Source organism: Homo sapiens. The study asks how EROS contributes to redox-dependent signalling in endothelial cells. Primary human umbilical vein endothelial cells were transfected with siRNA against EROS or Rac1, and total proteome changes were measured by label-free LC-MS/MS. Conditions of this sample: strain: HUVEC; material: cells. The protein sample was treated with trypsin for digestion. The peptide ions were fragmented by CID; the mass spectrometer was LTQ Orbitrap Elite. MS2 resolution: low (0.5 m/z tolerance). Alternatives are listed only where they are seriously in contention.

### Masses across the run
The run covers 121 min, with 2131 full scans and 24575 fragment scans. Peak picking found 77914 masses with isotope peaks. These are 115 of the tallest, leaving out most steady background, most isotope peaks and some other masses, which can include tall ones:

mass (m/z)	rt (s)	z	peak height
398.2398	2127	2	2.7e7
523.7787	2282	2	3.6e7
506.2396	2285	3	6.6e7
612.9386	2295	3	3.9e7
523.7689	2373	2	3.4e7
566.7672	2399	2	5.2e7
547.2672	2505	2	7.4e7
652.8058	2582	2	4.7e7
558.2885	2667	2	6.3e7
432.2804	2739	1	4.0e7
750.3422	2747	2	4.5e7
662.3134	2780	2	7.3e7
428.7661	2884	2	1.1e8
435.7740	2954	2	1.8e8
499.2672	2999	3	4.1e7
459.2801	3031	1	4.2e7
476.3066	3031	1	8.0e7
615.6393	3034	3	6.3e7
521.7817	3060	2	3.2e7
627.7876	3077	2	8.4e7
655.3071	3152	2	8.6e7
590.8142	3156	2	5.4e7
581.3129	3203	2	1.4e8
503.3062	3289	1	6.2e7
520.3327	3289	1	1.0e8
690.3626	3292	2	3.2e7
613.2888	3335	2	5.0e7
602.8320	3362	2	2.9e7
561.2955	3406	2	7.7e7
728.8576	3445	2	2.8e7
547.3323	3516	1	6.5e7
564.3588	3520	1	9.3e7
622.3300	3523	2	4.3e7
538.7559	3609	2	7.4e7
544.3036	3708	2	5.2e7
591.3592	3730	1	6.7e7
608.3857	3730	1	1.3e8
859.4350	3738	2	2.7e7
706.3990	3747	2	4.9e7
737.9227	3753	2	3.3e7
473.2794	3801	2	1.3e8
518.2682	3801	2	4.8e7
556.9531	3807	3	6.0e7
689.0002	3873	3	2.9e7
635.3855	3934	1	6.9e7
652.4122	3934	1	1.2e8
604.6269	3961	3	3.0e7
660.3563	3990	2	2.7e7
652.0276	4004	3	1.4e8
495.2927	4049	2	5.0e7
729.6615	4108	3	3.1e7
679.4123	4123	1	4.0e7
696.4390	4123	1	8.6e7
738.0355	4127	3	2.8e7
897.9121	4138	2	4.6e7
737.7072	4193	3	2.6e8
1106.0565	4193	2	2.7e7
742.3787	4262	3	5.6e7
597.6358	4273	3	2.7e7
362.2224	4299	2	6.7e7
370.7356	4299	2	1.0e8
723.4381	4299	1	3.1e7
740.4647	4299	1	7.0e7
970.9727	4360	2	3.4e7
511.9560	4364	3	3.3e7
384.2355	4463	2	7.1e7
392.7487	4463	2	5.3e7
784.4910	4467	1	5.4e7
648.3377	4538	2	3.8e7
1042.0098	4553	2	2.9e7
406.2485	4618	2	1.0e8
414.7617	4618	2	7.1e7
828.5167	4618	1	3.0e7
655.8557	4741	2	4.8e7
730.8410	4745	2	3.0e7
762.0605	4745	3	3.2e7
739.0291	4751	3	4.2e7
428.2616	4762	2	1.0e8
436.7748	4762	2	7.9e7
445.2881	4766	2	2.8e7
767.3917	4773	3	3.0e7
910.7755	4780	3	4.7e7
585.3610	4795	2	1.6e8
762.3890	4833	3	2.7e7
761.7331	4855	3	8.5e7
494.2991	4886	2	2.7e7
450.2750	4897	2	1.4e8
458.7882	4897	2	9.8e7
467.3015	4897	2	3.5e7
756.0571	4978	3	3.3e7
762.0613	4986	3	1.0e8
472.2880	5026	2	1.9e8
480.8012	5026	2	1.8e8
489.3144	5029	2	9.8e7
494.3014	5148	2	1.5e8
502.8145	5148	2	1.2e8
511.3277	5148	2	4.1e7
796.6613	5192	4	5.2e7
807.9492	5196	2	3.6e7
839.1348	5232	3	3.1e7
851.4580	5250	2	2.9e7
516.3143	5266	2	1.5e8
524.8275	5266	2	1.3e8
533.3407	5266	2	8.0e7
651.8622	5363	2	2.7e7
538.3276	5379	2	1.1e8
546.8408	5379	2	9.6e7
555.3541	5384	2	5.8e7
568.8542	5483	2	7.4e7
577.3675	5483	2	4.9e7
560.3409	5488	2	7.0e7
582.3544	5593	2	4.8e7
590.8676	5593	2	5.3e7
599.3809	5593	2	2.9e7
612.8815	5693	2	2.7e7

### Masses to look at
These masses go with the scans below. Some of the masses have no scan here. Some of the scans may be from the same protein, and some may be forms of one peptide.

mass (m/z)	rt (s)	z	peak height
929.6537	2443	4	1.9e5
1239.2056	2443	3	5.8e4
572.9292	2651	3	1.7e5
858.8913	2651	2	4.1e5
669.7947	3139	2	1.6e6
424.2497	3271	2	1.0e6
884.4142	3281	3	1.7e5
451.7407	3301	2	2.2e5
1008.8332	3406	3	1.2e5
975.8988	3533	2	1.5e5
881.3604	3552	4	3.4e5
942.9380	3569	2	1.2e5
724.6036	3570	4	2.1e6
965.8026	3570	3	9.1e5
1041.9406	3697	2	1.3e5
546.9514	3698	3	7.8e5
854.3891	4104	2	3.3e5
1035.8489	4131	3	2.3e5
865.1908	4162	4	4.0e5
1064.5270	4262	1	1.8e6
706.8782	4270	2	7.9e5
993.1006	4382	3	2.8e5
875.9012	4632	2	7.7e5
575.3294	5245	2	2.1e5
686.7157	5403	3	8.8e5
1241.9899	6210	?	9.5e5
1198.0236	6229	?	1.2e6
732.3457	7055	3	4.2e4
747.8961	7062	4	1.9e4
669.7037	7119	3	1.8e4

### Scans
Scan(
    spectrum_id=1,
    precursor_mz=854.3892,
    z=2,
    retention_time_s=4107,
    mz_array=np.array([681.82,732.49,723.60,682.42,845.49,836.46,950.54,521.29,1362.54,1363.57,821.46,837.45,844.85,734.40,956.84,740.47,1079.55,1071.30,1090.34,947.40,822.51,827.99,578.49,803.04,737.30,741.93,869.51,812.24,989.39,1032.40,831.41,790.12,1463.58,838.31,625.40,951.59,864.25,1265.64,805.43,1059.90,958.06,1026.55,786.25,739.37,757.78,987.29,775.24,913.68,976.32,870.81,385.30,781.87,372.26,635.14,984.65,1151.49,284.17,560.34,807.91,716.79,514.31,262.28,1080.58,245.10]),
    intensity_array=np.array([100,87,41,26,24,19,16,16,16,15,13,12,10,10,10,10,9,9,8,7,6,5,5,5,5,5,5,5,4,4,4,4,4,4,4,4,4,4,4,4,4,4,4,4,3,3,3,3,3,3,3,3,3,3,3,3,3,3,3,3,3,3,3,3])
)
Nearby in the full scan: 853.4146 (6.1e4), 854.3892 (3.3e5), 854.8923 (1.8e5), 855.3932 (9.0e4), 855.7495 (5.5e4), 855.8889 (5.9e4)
Match: LMTPWEESNVMQDK
Probability correct: 0.99
Annotation:
262.28,y2
372.26,y3-18
521.29,y4
681.82,y11^2+
723.60,y12-18^2+
732.49,y12^2+
734.40,y6
740.47,b6-18
821.46,y7
822.51,y7 13C
845.49,p-18^2+
869.51,b7-18
950.54,y8
951.59,y8 13C
1079.55,y9
1080.58,y9 13C
1265.64,y10
1362.54,y11
1363.57,y11 13C

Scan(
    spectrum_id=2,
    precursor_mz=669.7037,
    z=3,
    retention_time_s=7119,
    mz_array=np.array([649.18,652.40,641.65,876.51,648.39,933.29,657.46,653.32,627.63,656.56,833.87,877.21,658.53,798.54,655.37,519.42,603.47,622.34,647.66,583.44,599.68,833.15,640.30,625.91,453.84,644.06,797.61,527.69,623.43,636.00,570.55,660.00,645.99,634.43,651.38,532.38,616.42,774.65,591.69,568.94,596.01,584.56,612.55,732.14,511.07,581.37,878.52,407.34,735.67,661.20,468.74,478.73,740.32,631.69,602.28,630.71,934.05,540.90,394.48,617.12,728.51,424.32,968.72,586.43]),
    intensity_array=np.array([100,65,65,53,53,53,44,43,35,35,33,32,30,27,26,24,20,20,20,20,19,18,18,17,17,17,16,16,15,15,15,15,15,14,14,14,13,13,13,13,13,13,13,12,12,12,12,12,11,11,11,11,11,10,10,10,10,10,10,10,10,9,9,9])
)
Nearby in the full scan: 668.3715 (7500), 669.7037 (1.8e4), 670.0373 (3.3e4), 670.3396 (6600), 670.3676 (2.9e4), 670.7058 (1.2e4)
Match: AALSALESFLKQVSNMVAK
Probability correct: 0.99
Annotation:
630.71,b12^2+
649.18,y6
656.56,b7
797.61,y14^2+
833.15,y15^2+
876.51,y8
933.29,y17^2+
968.72,y18^2+

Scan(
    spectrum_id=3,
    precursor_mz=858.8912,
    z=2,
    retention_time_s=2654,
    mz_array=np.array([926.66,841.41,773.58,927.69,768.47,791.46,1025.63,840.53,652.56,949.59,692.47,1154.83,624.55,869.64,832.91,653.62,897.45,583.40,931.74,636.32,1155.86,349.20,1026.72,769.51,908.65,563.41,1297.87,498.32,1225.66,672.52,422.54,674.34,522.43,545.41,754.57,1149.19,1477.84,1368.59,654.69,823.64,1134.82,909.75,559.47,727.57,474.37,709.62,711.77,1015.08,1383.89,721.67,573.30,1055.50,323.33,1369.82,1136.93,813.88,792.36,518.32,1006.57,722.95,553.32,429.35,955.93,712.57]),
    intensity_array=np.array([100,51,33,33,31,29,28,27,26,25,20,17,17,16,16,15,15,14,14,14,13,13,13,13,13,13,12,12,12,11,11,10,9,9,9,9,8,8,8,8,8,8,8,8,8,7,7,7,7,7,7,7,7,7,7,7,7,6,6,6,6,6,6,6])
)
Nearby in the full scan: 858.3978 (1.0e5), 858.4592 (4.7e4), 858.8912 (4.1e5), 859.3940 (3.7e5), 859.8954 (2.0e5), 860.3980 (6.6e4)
Match: DSMSAAEVGTGQYATTK
Probability correct: 0.99
Annotation:
349.20,y3
474.37,b5-18
545.41,b6-18
563.41,b6
583.40,y5
674.34,b7-18
692.47,b7
768.47,y7
769.51,y7 13C
773.58,b8-18
791.46,b8
792.36,b8 13C
869.64,y8
908.65,y9-18
909.75,y9-18 13C
926.66,y9
927.69,y9 13C
949.59,b10
1006.57,b11
1025.63,y10
1026.72,y10 13C
1134.82,b12
1154.83,y11
1155.86,y11 13C
1225.66,y12
1297.87,b13
1368.59,b14
1383.89,y14

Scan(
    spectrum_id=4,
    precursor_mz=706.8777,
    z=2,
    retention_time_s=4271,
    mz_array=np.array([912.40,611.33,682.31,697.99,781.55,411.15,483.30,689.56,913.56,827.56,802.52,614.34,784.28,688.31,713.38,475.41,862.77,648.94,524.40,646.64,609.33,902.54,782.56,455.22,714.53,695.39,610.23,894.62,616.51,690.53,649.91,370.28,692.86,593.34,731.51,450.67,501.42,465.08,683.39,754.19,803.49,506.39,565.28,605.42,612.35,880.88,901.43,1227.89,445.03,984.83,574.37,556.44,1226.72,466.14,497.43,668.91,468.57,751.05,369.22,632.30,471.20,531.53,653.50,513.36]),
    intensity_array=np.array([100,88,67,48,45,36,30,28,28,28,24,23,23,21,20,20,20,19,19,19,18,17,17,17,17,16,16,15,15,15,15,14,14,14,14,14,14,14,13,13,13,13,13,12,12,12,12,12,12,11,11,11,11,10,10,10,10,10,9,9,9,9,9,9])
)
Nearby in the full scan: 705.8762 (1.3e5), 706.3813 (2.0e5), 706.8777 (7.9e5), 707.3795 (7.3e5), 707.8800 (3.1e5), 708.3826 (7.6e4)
Match: SVNSLMVASLTYK
Probability correct: 0.99
Annotation:
370.28,b4-18
411.15,y3
483.30,b5-18
501.42,b5
513.36,y9^2+
524.40,y4
593.34,y5-18
611.33,y5
612.35,y5 13C
632.30,b6
682.31,y6
683.39,y6 13C
697.99,p-18^2+
713.38,b7-18
731.51,b7
781.55,y7
782.56,y7 13C
802.52,b8
803.49,b8 13C
912.40,y8
913.56,y8 13C
1226.72,y11

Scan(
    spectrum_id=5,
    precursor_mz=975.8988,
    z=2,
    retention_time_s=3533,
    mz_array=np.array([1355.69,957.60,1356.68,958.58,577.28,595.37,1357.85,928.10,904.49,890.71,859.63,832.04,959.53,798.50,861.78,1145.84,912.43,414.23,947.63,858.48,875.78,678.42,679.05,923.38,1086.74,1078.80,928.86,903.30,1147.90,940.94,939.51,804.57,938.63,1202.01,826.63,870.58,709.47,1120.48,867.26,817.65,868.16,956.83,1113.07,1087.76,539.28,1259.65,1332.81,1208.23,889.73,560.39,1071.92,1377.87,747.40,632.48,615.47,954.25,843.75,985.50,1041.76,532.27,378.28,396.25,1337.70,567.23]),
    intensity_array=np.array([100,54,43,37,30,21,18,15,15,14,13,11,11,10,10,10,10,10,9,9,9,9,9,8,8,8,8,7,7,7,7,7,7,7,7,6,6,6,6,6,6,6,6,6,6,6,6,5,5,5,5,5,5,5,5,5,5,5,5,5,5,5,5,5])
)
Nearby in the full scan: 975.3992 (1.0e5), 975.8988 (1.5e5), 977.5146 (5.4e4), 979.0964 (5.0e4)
Match: no peptide assigned

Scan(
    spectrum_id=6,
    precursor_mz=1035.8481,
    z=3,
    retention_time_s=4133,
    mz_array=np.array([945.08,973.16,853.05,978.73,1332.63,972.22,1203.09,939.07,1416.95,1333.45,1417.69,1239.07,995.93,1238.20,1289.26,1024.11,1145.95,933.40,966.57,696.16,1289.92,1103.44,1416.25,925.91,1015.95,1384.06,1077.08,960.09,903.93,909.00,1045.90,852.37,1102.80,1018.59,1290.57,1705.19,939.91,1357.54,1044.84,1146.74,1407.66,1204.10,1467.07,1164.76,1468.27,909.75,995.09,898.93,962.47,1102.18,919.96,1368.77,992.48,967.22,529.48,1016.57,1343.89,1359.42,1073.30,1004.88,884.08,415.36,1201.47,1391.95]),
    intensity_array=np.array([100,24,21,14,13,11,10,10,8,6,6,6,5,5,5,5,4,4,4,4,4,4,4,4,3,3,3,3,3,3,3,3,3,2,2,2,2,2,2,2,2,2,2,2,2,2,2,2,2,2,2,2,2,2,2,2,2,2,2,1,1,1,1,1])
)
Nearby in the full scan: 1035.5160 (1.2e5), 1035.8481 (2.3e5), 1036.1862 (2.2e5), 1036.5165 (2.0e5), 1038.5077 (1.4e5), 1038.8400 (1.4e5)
Match: ATTPASTANSDVATIPTDTPLKEEN[Deamidated]EGFVK
Probability correct: 0.70
Annotation:
853.05,y15^2+
909.75,y16^2+
939.07,y27-18^3+
945.08,y27^3+
960.09,y17^2+
978.73,y28^3+
1102.80,y20^2+
1203.09,y22^2+
1289.26,y24^2+
1290.57,y11
1332.63,y25^2+
1416.95,y27^2+

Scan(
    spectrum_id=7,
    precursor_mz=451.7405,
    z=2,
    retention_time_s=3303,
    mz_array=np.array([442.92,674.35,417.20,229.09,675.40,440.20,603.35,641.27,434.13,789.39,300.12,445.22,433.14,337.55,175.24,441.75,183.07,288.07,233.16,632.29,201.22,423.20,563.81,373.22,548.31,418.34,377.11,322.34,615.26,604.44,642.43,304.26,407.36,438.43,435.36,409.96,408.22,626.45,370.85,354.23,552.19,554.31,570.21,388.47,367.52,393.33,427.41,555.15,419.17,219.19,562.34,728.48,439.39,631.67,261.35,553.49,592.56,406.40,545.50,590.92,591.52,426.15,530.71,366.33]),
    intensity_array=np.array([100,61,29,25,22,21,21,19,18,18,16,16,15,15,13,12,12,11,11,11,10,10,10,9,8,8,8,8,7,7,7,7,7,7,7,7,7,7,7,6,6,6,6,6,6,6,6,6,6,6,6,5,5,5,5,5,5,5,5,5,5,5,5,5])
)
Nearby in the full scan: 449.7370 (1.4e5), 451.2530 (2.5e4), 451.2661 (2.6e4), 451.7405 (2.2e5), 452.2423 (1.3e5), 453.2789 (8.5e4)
Match: IDAWELR
Probability correct: 0.95
Annotation:
175.24,y1
201.22,a2
229.09,b2
288.07,y2
300.12,b3
417.20,y3
418.34,y3 13C
442.92,p-18^2+
603.35,y4
604.44,y4 13C
615.26,b5
674.35,y5
675.40,y5 13C
728.48,b6
789.39,y6

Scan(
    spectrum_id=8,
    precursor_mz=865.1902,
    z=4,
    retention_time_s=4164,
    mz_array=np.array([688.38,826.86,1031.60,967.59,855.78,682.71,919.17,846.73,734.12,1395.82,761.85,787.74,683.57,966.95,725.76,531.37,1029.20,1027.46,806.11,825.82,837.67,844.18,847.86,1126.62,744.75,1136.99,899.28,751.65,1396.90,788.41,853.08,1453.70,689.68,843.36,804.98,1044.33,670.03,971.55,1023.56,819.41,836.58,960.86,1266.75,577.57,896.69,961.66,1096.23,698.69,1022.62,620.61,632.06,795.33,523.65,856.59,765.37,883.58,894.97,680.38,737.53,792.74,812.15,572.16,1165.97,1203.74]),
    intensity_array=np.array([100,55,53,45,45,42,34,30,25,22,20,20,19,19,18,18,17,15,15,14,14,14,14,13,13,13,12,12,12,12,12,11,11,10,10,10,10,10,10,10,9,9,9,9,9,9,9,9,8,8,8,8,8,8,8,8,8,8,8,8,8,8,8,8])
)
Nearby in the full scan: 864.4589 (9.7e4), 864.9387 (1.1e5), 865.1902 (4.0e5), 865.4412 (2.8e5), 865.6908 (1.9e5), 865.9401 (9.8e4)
Match: TASTPTPPQTGGGLEPQANGETPQVAVIVRPDDR isolated at M+1
Probability correct: 0.70
Annotation:
688.38,y19^3+
826.86,y15^2+
846.73,b18^2+
883.58,y16^2+
919.17,y17^2+
966.95,y28^3+
1031.60,y19^2+
1266.75,b14
1395.82,b15
1396.90,b15 13C

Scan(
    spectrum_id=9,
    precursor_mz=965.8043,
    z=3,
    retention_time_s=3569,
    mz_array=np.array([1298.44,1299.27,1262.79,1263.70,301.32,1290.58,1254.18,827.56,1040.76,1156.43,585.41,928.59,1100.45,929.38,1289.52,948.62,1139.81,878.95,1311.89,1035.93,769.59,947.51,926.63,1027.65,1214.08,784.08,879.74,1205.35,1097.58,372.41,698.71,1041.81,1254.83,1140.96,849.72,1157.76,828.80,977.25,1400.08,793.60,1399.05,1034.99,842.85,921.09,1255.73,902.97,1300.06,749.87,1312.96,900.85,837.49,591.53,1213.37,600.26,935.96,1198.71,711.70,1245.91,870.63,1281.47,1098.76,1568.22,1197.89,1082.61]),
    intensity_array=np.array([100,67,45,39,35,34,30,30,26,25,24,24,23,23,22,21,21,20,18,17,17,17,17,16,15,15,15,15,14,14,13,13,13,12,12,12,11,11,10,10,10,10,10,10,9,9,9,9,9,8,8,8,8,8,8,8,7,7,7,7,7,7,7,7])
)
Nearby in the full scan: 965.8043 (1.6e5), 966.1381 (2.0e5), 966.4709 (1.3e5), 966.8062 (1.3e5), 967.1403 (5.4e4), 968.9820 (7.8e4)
Match: NHKEEMSQLTGQNSGDVNVEINVAPGK
Probability correct: 0.99
Annotation:
301.32,y3
372.41,y4
585.41,y6
600.26,b10^2+
698.71,y7
769.59,b6
784.08,b14-18^2+
827.56,y8
849.72,y17^2+
878.95,b16^2+
926.63,y9
928.59,b17^2+
1034.99,b19^2+
1040.76,y10
1041.81,y10 13C
1097.58,b9
1098.76,b9 13C
1139.81,y11
1140.96,y11 13C
1156.43,b21^2+
1198.71,b10
1213.37,b22^2+
1254.83,y12
1262.79,b23^2+
1298.44,b24^2+
1311.89,y13
1312.96,y13 13C

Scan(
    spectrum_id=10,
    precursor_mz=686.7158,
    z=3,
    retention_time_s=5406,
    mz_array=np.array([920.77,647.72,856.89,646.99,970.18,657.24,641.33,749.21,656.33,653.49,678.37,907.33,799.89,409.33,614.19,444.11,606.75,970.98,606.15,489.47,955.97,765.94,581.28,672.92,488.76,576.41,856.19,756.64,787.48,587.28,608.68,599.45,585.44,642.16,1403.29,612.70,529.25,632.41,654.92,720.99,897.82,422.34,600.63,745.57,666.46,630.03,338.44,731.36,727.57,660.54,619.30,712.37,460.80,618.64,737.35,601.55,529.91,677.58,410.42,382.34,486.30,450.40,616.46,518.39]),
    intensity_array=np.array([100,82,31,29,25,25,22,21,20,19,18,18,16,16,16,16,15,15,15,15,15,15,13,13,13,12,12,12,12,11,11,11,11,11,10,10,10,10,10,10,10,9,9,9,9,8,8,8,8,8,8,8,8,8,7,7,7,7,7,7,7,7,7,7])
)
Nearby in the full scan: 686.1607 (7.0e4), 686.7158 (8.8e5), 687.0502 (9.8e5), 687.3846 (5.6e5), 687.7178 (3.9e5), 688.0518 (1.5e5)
Match: VETGVLKPGMVVTFAPVNVT
Probability correct: 0.90
Annotation:
486.30,b5
529.25,y5
581.28,b6-18
599.45,b6
606.15,b12^2+
647.72,b13-18^2+ or b13-17^2+
656.33,b13^2+
720.99,b14-18^2+
727.57,b7
756.64,b15-18^2+
920.77,b18^2+
970.18,b19^2+

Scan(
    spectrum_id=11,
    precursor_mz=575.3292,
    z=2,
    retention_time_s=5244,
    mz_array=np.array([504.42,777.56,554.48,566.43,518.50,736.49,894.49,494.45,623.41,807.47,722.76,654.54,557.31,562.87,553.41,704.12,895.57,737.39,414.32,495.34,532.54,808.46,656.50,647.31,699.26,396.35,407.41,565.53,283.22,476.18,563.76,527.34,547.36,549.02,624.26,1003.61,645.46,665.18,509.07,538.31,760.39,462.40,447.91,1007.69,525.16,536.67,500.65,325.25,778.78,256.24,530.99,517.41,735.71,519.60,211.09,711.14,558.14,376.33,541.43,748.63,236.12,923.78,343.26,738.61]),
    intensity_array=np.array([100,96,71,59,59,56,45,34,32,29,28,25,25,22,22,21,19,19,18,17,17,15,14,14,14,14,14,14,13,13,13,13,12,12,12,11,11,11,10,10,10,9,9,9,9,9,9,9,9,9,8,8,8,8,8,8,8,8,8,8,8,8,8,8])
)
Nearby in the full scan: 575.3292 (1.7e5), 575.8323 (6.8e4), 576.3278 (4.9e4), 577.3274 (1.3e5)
Match: AALSALESFLK
Probability correct: 0.99
Annotation:
256.24,b3
325.25,b4-18
343.26,b4
396.35,b5-18
407.41,y3
414.32,b5
447.91,y8^2+
494.45,y4
504.42,y9^2+
527.34,b6
566.43,p-18^2+
623.41,y5
624.26,y5 13C
656.50,b7
736.49,y6
737.39,y6 13C
807.47,y7
808.46,y7 13C
894.49,y8
895.57,y8 13C
1003.61,b10
1007.69,y9

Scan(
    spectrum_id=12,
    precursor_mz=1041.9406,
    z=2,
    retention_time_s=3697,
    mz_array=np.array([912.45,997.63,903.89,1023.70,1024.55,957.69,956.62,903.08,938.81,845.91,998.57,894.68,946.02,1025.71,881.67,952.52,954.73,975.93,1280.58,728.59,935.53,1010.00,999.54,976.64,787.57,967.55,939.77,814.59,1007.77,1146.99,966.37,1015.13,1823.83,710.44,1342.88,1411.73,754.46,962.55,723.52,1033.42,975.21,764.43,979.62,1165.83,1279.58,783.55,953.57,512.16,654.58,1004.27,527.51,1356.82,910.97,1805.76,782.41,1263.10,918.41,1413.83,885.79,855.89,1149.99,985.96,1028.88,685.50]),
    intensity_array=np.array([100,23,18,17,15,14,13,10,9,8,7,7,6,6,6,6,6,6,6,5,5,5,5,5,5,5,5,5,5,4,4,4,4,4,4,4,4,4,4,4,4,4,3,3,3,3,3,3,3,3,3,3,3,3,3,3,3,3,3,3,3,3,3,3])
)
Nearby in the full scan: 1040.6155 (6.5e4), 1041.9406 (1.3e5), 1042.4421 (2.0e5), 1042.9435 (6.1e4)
Match: LFPNSLDQTDMHGDSEYN
Probability correct: 0.75
Annotation:
512.16,y4
787.57,b7
903.08,y16-18^2+
952.52,y8
953.57,y8 13C
1279.58,y11-17
1805.76,y16-17

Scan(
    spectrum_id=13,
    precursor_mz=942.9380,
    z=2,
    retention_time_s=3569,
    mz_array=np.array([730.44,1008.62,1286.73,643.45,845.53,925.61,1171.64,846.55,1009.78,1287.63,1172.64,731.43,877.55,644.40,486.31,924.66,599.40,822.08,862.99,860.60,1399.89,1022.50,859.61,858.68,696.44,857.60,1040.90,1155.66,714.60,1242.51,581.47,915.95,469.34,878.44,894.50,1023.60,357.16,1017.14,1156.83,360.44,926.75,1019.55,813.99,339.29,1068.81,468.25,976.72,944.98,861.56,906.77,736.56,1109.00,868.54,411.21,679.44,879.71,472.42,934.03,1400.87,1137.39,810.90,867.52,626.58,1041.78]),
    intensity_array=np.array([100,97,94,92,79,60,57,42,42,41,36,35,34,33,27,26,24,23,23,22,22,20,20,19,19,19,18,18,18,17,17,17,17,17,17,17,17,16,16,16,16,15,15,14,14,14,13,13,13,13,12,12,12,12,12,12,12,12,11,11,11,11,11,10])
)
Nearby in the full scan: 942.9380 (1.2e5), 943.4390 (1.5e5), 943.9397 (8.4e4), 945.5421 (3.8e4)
Match: ELNELDYYDSPSVNAR
Probability correct: 0.99
Annotation:
339.29,b3-18
357.16,b3
360.44,y3
468.25,b4-18
469.34,b4-17
486.31,b4
581.47,b5-18
599.40,b5
643.45,y6
644.40,y6 13C
696.44,b6-18
730.44,y7
731.43,y7 13C
822.08,y14^2+
845.53,y8
846.55,y8 13C
877.55,b7
878.44,b7 13C
934.03,p-18^2+
1008.62,y9
1009.78,y9 13C
1022.50,b8-18
1023.60,b8-18 13C
1155.66,b9
1156.83,b9 13C
1171.64,y10
1172.64,y10 13C
1242.51,b10
1286.73,y11
1287.63,y11 13C
1399.89,y12
1400.87,y12 13C

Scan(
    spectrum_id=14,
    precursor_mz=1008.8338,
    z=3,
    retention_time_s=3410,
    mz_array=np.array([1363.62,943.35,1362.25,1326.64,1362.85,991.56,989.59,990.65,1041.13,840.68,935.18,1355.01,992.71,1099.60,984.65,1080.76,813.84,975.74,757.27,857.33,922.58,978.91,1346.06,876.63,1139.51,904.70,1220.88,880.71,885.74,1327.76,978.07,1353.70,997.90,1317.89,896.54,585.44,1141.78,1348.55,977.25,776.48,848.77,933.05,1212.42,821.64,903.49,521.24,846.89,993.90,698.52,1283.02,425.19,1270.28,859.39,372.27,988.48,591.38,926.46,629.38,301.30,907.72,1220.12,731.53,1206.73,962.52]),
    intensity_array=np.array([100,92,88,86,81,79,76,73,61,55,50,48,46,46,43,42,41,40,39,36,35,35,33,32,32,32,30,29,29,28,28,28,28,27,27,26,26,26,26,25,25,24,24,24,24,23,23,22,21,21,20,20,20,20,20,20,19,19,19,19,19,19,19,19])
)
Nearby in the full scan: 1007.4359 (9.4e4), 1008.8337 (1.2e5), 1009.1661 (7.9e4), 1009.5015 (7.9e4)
Match: KN[Deamidated]HKEEMSQLTGQNSGDVNVEINVAPGK
Probability correct: 0.35
Competing matches: KNHKEEMSQLTGQN[Deamidated]SGDVNVEINVAPGK (0.20); KNHKEEMSQ[Deamidated]LTGQNSGDVNVEINVAPGK (0.15); KNHKEEMSQLTGQNSGDVNVEINVAPGK isolated at M+1 (0.10)
Annotation, taking the likeliest candidate:
301.30,y3
372.27,y4
585.44,y6
698.52,y7
757.27,y15^2+ or b13^2+
776.48,b21^3+
813.84,b14^2+
857.33,b15^2+
926.46,y9
943.35,b17^2+
1041.13,b19-18^2+
1099.60,b20^2+
1139.51,y11
1220.88,b22^2+
1353.70,b25-18^2+
1362.85,b25^2+

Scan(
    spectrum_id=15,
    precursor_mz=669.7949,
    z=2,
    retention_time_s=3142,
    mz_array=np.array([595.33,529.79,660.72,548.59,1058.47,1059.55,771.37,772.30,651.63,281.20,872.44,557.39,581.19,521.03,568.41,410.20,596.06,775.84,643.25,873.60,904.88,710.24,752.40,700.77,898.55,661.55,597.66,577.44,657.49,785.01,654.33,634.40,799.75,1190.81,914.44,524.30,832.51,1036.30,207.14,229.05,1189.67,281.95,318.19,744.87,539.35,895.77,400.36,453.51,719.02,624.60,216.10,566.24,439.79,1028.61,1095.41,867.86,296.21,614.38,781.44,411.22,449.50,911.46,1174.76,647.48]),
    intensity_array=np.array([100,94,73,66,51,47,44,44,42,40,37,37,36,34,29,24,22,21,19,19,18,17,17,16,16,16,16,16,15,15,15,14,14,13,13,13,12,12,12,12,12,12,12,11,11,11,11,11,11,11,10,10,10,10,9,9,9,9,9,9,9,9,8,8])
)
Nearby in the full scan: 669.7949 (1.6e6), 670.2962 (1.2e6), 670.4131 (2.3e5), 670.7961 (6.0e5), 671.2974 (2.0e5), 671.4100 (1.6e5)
Match: SGVYQHVTGEMM
Probability correct: 0.99
Annotation:
216.10,a3
281.20,y2
410.20,y3
411.22,y3 13C
529.79,b10^2+
548.59,y9^2+
595.33,b11^2+
654.33,b6-18
660.72,p-18^2+
771.37,b7
872.44,b8
873.60,b8 13C
911.46,b9-18
914.44,y8-18
1058.47,b10
1095.41,y9
1189.67,b11

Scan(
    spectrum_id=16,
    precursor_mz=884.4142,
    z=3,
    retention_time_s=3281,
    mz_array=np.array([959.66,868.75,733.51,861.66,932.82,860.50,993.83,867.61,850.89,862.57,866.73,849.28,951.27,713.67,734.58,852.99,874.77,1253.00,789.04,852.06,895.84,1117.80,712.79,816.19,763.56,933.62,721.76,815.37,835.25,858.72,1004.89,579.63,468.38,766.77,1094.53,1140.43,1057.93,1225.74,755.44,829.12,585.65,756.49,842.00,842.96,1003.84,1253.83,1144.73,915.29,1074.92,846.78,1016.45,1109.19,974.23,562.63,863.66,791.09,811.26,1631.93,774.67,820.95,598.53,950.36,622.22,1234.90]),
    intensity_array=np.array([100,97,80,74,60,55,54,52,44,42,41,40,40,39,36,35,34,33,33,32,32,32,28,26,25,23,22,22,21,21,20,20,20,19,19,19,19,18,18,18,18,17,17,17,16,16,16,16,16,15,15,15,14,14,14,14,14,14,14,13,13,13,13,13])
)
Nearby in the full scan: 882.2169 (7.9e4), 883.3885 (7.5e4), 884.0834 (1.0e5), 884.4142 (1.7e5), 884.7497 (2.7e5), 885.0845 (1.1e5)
Match: no confident match

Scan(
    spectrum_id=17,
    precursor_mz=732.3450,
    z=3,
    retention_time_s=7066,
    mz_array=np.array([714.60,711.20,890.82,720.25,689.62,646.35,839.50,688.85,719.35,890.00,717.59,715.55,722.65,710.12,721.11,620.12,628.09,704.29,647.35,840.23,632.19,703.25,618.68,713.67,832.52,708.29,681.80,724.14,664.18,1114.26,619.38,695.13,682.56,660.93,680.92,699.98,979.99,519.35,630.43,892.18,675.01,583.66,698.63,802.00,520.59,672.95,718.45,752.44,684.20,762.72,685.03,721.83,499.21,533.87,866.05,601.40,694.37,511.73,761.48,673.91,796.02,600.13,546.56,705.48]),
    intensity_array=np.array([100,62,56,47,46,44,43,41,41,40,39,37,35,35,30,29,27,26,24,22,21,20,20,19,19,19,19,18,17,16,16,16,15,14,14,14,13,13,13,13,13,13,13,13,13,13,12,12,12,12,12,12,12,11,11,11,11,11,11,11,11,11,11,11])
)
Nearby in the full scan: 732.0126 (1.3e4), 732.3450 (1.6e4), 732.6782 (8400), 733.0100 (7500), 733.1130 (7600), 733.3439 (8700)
Match: MGVKTFTHSSSSHSQEM[Oxidation]LGK
Probability correct: 0.90
Annotation:
646.35,b6-18
688.85,y19^3+
694.37,b13^2+
802.00,b15^2+
890.82,y16^2+

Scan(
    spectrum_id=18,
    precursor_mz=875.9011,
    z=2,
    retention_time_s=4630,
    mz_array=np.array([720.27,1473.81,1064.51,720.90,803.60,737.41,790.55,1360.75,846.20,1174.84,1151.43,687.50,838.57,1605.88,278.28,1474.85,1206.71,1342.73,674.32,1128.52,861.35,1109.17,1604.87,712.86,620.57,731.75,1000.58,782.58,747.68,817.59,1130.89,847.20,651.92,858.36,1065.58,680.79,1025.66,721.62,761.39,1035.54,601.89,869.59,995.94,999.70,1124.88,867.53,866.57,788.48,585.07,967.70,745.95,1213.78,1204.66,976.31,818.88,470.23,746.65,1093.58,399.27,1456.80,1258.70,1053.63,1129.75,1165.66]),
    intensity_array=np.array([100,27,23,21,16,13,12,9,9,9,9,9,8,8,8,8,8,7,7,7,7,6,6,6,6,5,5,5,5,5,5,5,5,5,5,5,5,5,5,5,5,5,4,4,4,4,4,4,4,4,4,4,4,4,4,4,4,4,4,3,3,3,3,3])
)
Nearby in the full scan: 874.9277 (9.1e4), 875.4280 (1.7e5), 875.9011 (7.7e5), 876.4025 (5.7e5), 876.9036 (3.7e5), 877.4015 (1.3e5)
Match: ISGNLDSPEGGFDAIMQ
Probability correct: 0.99
Annotation:
278.28,y2
687.50,b7
838.57,y8
967.70,y9
999.70,a11
1064.51,y10
1065.58,y10 13C
1174.84,b12
1342.73,b14-18
1360.75,b14
1456.80,b15-17
1473.81,b15
1474.85,b15 13C
1604.87,b16

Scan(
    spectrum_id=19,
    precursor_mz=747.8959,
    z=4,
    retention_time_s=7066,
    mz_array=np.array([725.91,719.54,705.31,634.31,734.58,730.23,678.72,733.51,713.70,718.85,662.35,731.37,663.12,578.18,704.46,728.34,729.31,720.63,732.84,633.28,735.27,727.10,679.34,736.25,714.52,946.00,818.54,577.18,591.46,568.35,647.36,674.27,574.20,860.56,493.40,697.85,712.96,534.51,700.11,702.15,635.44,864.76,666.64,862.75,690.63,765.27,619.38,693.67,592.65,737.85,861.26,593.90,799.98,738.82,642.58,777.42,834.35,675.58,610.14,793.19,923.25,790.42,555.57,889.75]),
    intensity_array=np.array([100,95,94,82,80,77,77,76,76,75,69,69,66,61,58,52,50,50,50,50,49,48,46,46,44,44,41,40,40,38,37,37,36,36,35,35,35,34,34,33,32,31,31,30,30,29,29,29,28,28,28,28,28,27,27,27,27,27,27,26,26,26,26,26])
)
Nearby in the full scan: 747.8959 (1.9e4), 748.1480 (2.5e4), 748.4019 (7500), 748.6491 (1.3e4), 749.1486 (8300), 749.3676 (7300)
Match: no reliable match

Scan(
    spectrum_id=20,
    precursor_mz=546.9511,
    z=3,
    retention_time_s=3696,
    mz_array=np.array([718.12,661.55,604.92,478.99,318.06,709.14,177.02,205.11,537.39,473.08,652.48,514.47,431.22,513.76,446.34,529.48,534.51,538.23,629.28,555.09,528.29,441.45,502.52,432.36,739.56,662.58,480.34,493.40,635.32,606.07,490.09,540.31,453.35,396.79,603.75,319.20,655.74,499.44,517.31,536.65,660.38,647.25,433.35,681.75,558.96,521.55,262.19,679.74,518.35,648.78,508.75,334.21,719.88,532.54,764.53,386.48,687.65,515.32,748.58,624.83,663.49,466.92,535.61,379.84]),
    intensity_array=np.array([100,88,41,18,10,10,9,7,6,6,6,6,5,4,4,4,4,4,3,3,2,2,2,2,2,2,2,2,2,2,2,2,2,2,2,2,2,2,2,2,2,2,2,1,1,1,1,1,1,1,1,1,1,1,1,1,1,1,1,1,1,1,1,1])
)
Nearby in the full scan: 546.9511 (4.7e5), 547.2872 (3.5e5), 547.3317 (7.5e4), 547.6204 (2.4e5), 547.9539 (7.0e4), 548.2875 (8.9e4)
Match: GFILTSQKEDEIMK
Probability correct: 0.99
Annotation:
177.02,a2
205.11,b2
318.06,b3
431.22,b4
478.99,y12^3+
604.92,y10^2+
635.32,y5
661.55,y11^2+
709.14,y12-18^2+
718.12,y12^2+

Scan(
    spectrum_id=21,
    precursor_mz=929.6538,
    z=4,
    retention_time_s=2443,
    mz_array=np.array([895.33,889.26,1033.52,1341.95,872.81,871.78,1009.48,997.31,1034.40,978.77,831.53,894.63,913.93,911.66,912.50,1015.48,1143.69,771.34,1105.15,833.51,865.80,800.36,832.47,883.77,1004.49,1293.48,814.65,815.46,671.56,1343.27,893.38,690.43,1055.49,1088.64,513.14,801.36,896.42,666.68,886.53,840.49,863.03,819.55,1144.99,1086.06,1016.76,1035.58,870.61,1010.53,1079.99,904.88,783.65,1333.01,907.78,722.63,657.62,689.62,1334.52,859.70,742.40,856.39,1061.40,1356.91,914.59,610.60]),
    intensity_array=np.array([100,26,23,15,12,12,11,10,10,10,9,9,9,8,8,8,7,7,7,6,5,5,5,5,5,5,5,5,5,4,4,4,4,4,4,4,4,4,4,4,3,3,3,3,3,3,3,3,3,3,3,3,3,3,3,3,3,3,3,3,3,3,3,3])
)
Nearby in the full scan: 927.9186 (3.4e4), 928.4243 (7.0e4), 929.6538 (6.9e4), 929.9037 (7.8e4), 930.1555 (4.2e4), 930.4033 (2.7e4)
Match: EASDGTGASQEPPTTDSQEAQSPGHSSAGQEGEDTLR isolated at M+1
Probability correct: 0.85
Annotation:
690.43,y6
871.78,b18-18^2+ or b18-17^2+
913.93,y18^2+
978.77,y19^2+
1004.49,y9
1009.48,y29^3+
1015.48,b11-18
1033.52,b11 or y20-18^2+
1143.69,y22^2+
1341.95,y26^2+

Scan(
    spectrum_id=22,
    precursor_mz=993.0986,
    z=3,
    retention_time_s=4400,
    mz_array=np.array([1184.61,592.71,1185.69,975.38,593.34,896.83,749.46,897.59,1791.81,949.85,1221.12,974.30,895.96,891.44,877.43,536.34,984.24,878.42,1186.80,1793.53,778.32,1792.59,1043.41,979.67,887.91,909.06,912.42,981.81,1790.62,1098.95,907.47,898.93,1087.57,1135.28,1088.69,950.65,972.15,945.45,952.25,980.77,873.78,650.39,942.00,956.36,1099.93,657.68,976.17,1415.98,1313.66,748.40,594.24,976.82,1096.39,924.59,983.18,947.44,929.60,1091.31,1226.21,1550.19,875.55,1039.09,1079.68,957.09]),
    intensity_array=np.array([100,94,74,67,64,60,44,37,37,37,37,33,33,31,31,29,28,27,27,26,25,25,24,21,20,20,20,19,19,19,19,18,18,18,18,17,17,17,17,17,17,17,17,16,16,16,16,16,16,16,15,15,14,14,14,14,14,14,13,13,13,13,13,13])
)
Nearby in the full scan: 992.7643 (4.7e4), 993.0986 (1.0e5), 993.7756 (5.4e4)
Match: KPEDWDEEM[Oxidation]DGEWEPPVIQNPEYK isolated at M+1
Probability correct: 0.90
Annotation:
536.34,y4
592.71,y10^2+
650.39,y5
778.32,y6
887.91,b14-18^2+
891.44,y7
896.83,b14^2+
945.45,b15^2+
974.30,y16^2+
1039.09,y17^2+
1043.41,b17^2+
1087.57,y9
1184.61,y10
1185.69,y10 13C
1221.12,b20^2+
1313.66,y11

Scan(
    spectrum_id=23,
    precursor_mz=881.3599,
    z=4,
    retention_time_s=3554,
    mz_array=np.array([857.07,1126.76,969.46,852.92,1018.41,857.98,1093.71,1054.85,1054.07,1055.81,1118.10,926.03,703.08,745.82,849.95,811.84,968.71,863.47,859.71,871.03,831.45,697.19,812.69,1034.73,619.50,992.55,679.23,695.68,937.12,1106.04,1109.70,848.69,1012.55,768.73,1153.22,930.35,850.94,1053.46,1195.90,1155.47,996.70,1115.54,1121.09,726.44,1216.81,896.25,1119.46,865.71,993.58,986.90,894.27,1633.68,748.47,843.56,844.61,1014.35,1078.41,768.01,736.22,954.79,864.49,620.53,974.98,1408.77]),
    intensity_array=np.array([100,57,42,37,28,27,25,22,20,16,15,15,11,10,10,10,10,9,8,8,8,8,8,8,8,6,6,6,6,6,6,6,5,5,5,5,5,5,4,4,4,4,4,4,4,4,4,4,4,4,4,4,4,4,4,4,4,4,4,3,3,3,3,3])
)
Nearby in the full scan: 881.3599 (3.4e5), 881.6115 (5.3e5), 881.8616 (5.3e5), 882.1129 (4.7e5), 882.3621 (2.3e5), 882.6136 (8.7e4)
Match: no peptide assigned

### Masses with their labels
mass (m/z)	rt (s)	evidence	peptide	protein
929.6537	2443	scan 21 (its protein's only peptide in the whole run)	EASDGTGASQEPPTTDSQEAQSPGHSSAGQEGEDTLR isolated at M+1	TOR1AIP2 (rests on one peptide)
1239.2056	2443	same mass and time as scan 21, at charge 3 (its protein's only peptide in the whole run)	EASDGTGASQEPPTTDSQEAQSPGHSSAGQEGEDTLR isolated at M+1	TOR1AIP2 (rests on one peptide)
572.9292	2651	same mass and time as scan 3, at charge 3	DSMSAAEVGTGQYATTK	a variant or close relative of EPB41L3
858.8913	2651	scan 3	DSMSAAEVGTGQYATTK	a variant or close relative of EPB41L3
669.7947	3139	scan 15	SGVYQHVTGEMM	CTSB
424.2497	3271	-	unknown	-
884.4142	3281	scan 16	unknown	-
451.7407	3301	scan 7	IDAWELR	COX5A
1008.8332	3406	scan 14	KN[Deamidated]HKEEMSQLTGQNSGDVNVEINVAPGK (only a guess)	KRT9 (or a close relative), a contaminant, if the peptide is right
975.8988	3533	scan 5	unknown	-
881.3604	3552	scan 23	unknown	-
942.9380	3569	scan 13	ELNELDYYDSPSVNAR	ACTN1
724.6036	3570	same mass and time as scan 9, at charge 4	NHKEEMSQLTGQNSGDVNVEINVAPGK	KRT9 (or a close relative), a contaminant
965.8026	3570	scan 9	NHKEEMSQLTGQNSGDVNVEINVAPGK	KRT9 (or a close relative), a contaminant
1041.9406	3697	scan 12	LFPNSLDQTDMHGDSEYN (uncertain)	CALR, if the peptide is right
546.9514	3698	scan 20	GFILTSQKEDEIMK	TNFSF4
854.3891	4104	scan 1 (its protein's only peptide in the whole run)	LMTPWEESNVMQDK	PALMD (rests on one peptide)
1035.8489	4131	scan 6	ATTPASTANSDVATIPTDTPLKEEN[Deamidated]EGFVK (uncertain)	SPAG9, if the peptide is right
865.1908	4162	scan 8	TASTPTPPQTGGGLEPQANGETPQVAVIVRPDDR isolated at M+1 (uncertain)	EIF4G1, if the peptide is right
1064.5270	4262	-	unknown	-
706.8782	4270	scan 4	SVNSLMVASLTYK	TNFSF4
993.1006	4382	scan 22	KPEDWDEEM[Oxidation]DGEWEPPVIQNPEYK isolated at M+1	CALR
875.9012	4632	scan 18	ISGNLDSPEGGFDAIMQ	ITGB1
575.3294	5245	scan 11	AALSALESFLK	PRKDC
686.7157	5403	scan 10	VETGVLKPGMVVTFAPVNVT	EEF1A1 (or a close relative)
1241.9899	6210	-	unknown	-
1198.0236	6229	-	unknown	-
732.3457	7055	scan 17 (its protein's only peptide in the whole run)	MGVKTFTHSSSSHSQEM[Oxidation]LGK	ZBTB44 (rests on one peptide)
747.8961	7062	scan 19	unknown	-
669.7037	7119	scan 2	AALSALESFLKQVSNMVAK	PRKDC

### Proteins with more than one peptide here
- Scans 2 and 11: 2 peptides of DNA-dependent protein kinase catalytic subunit (PRKDC, P78527). These scans cover residues 311-329 of its 4128 residues.
- Scans 4 and 20: 2 peptides of Tumor necrosis factor ligand superfamily member 4 (TNFSF4, P23510). These scans cover residues 74-87 and 134-146 of its 183 residues.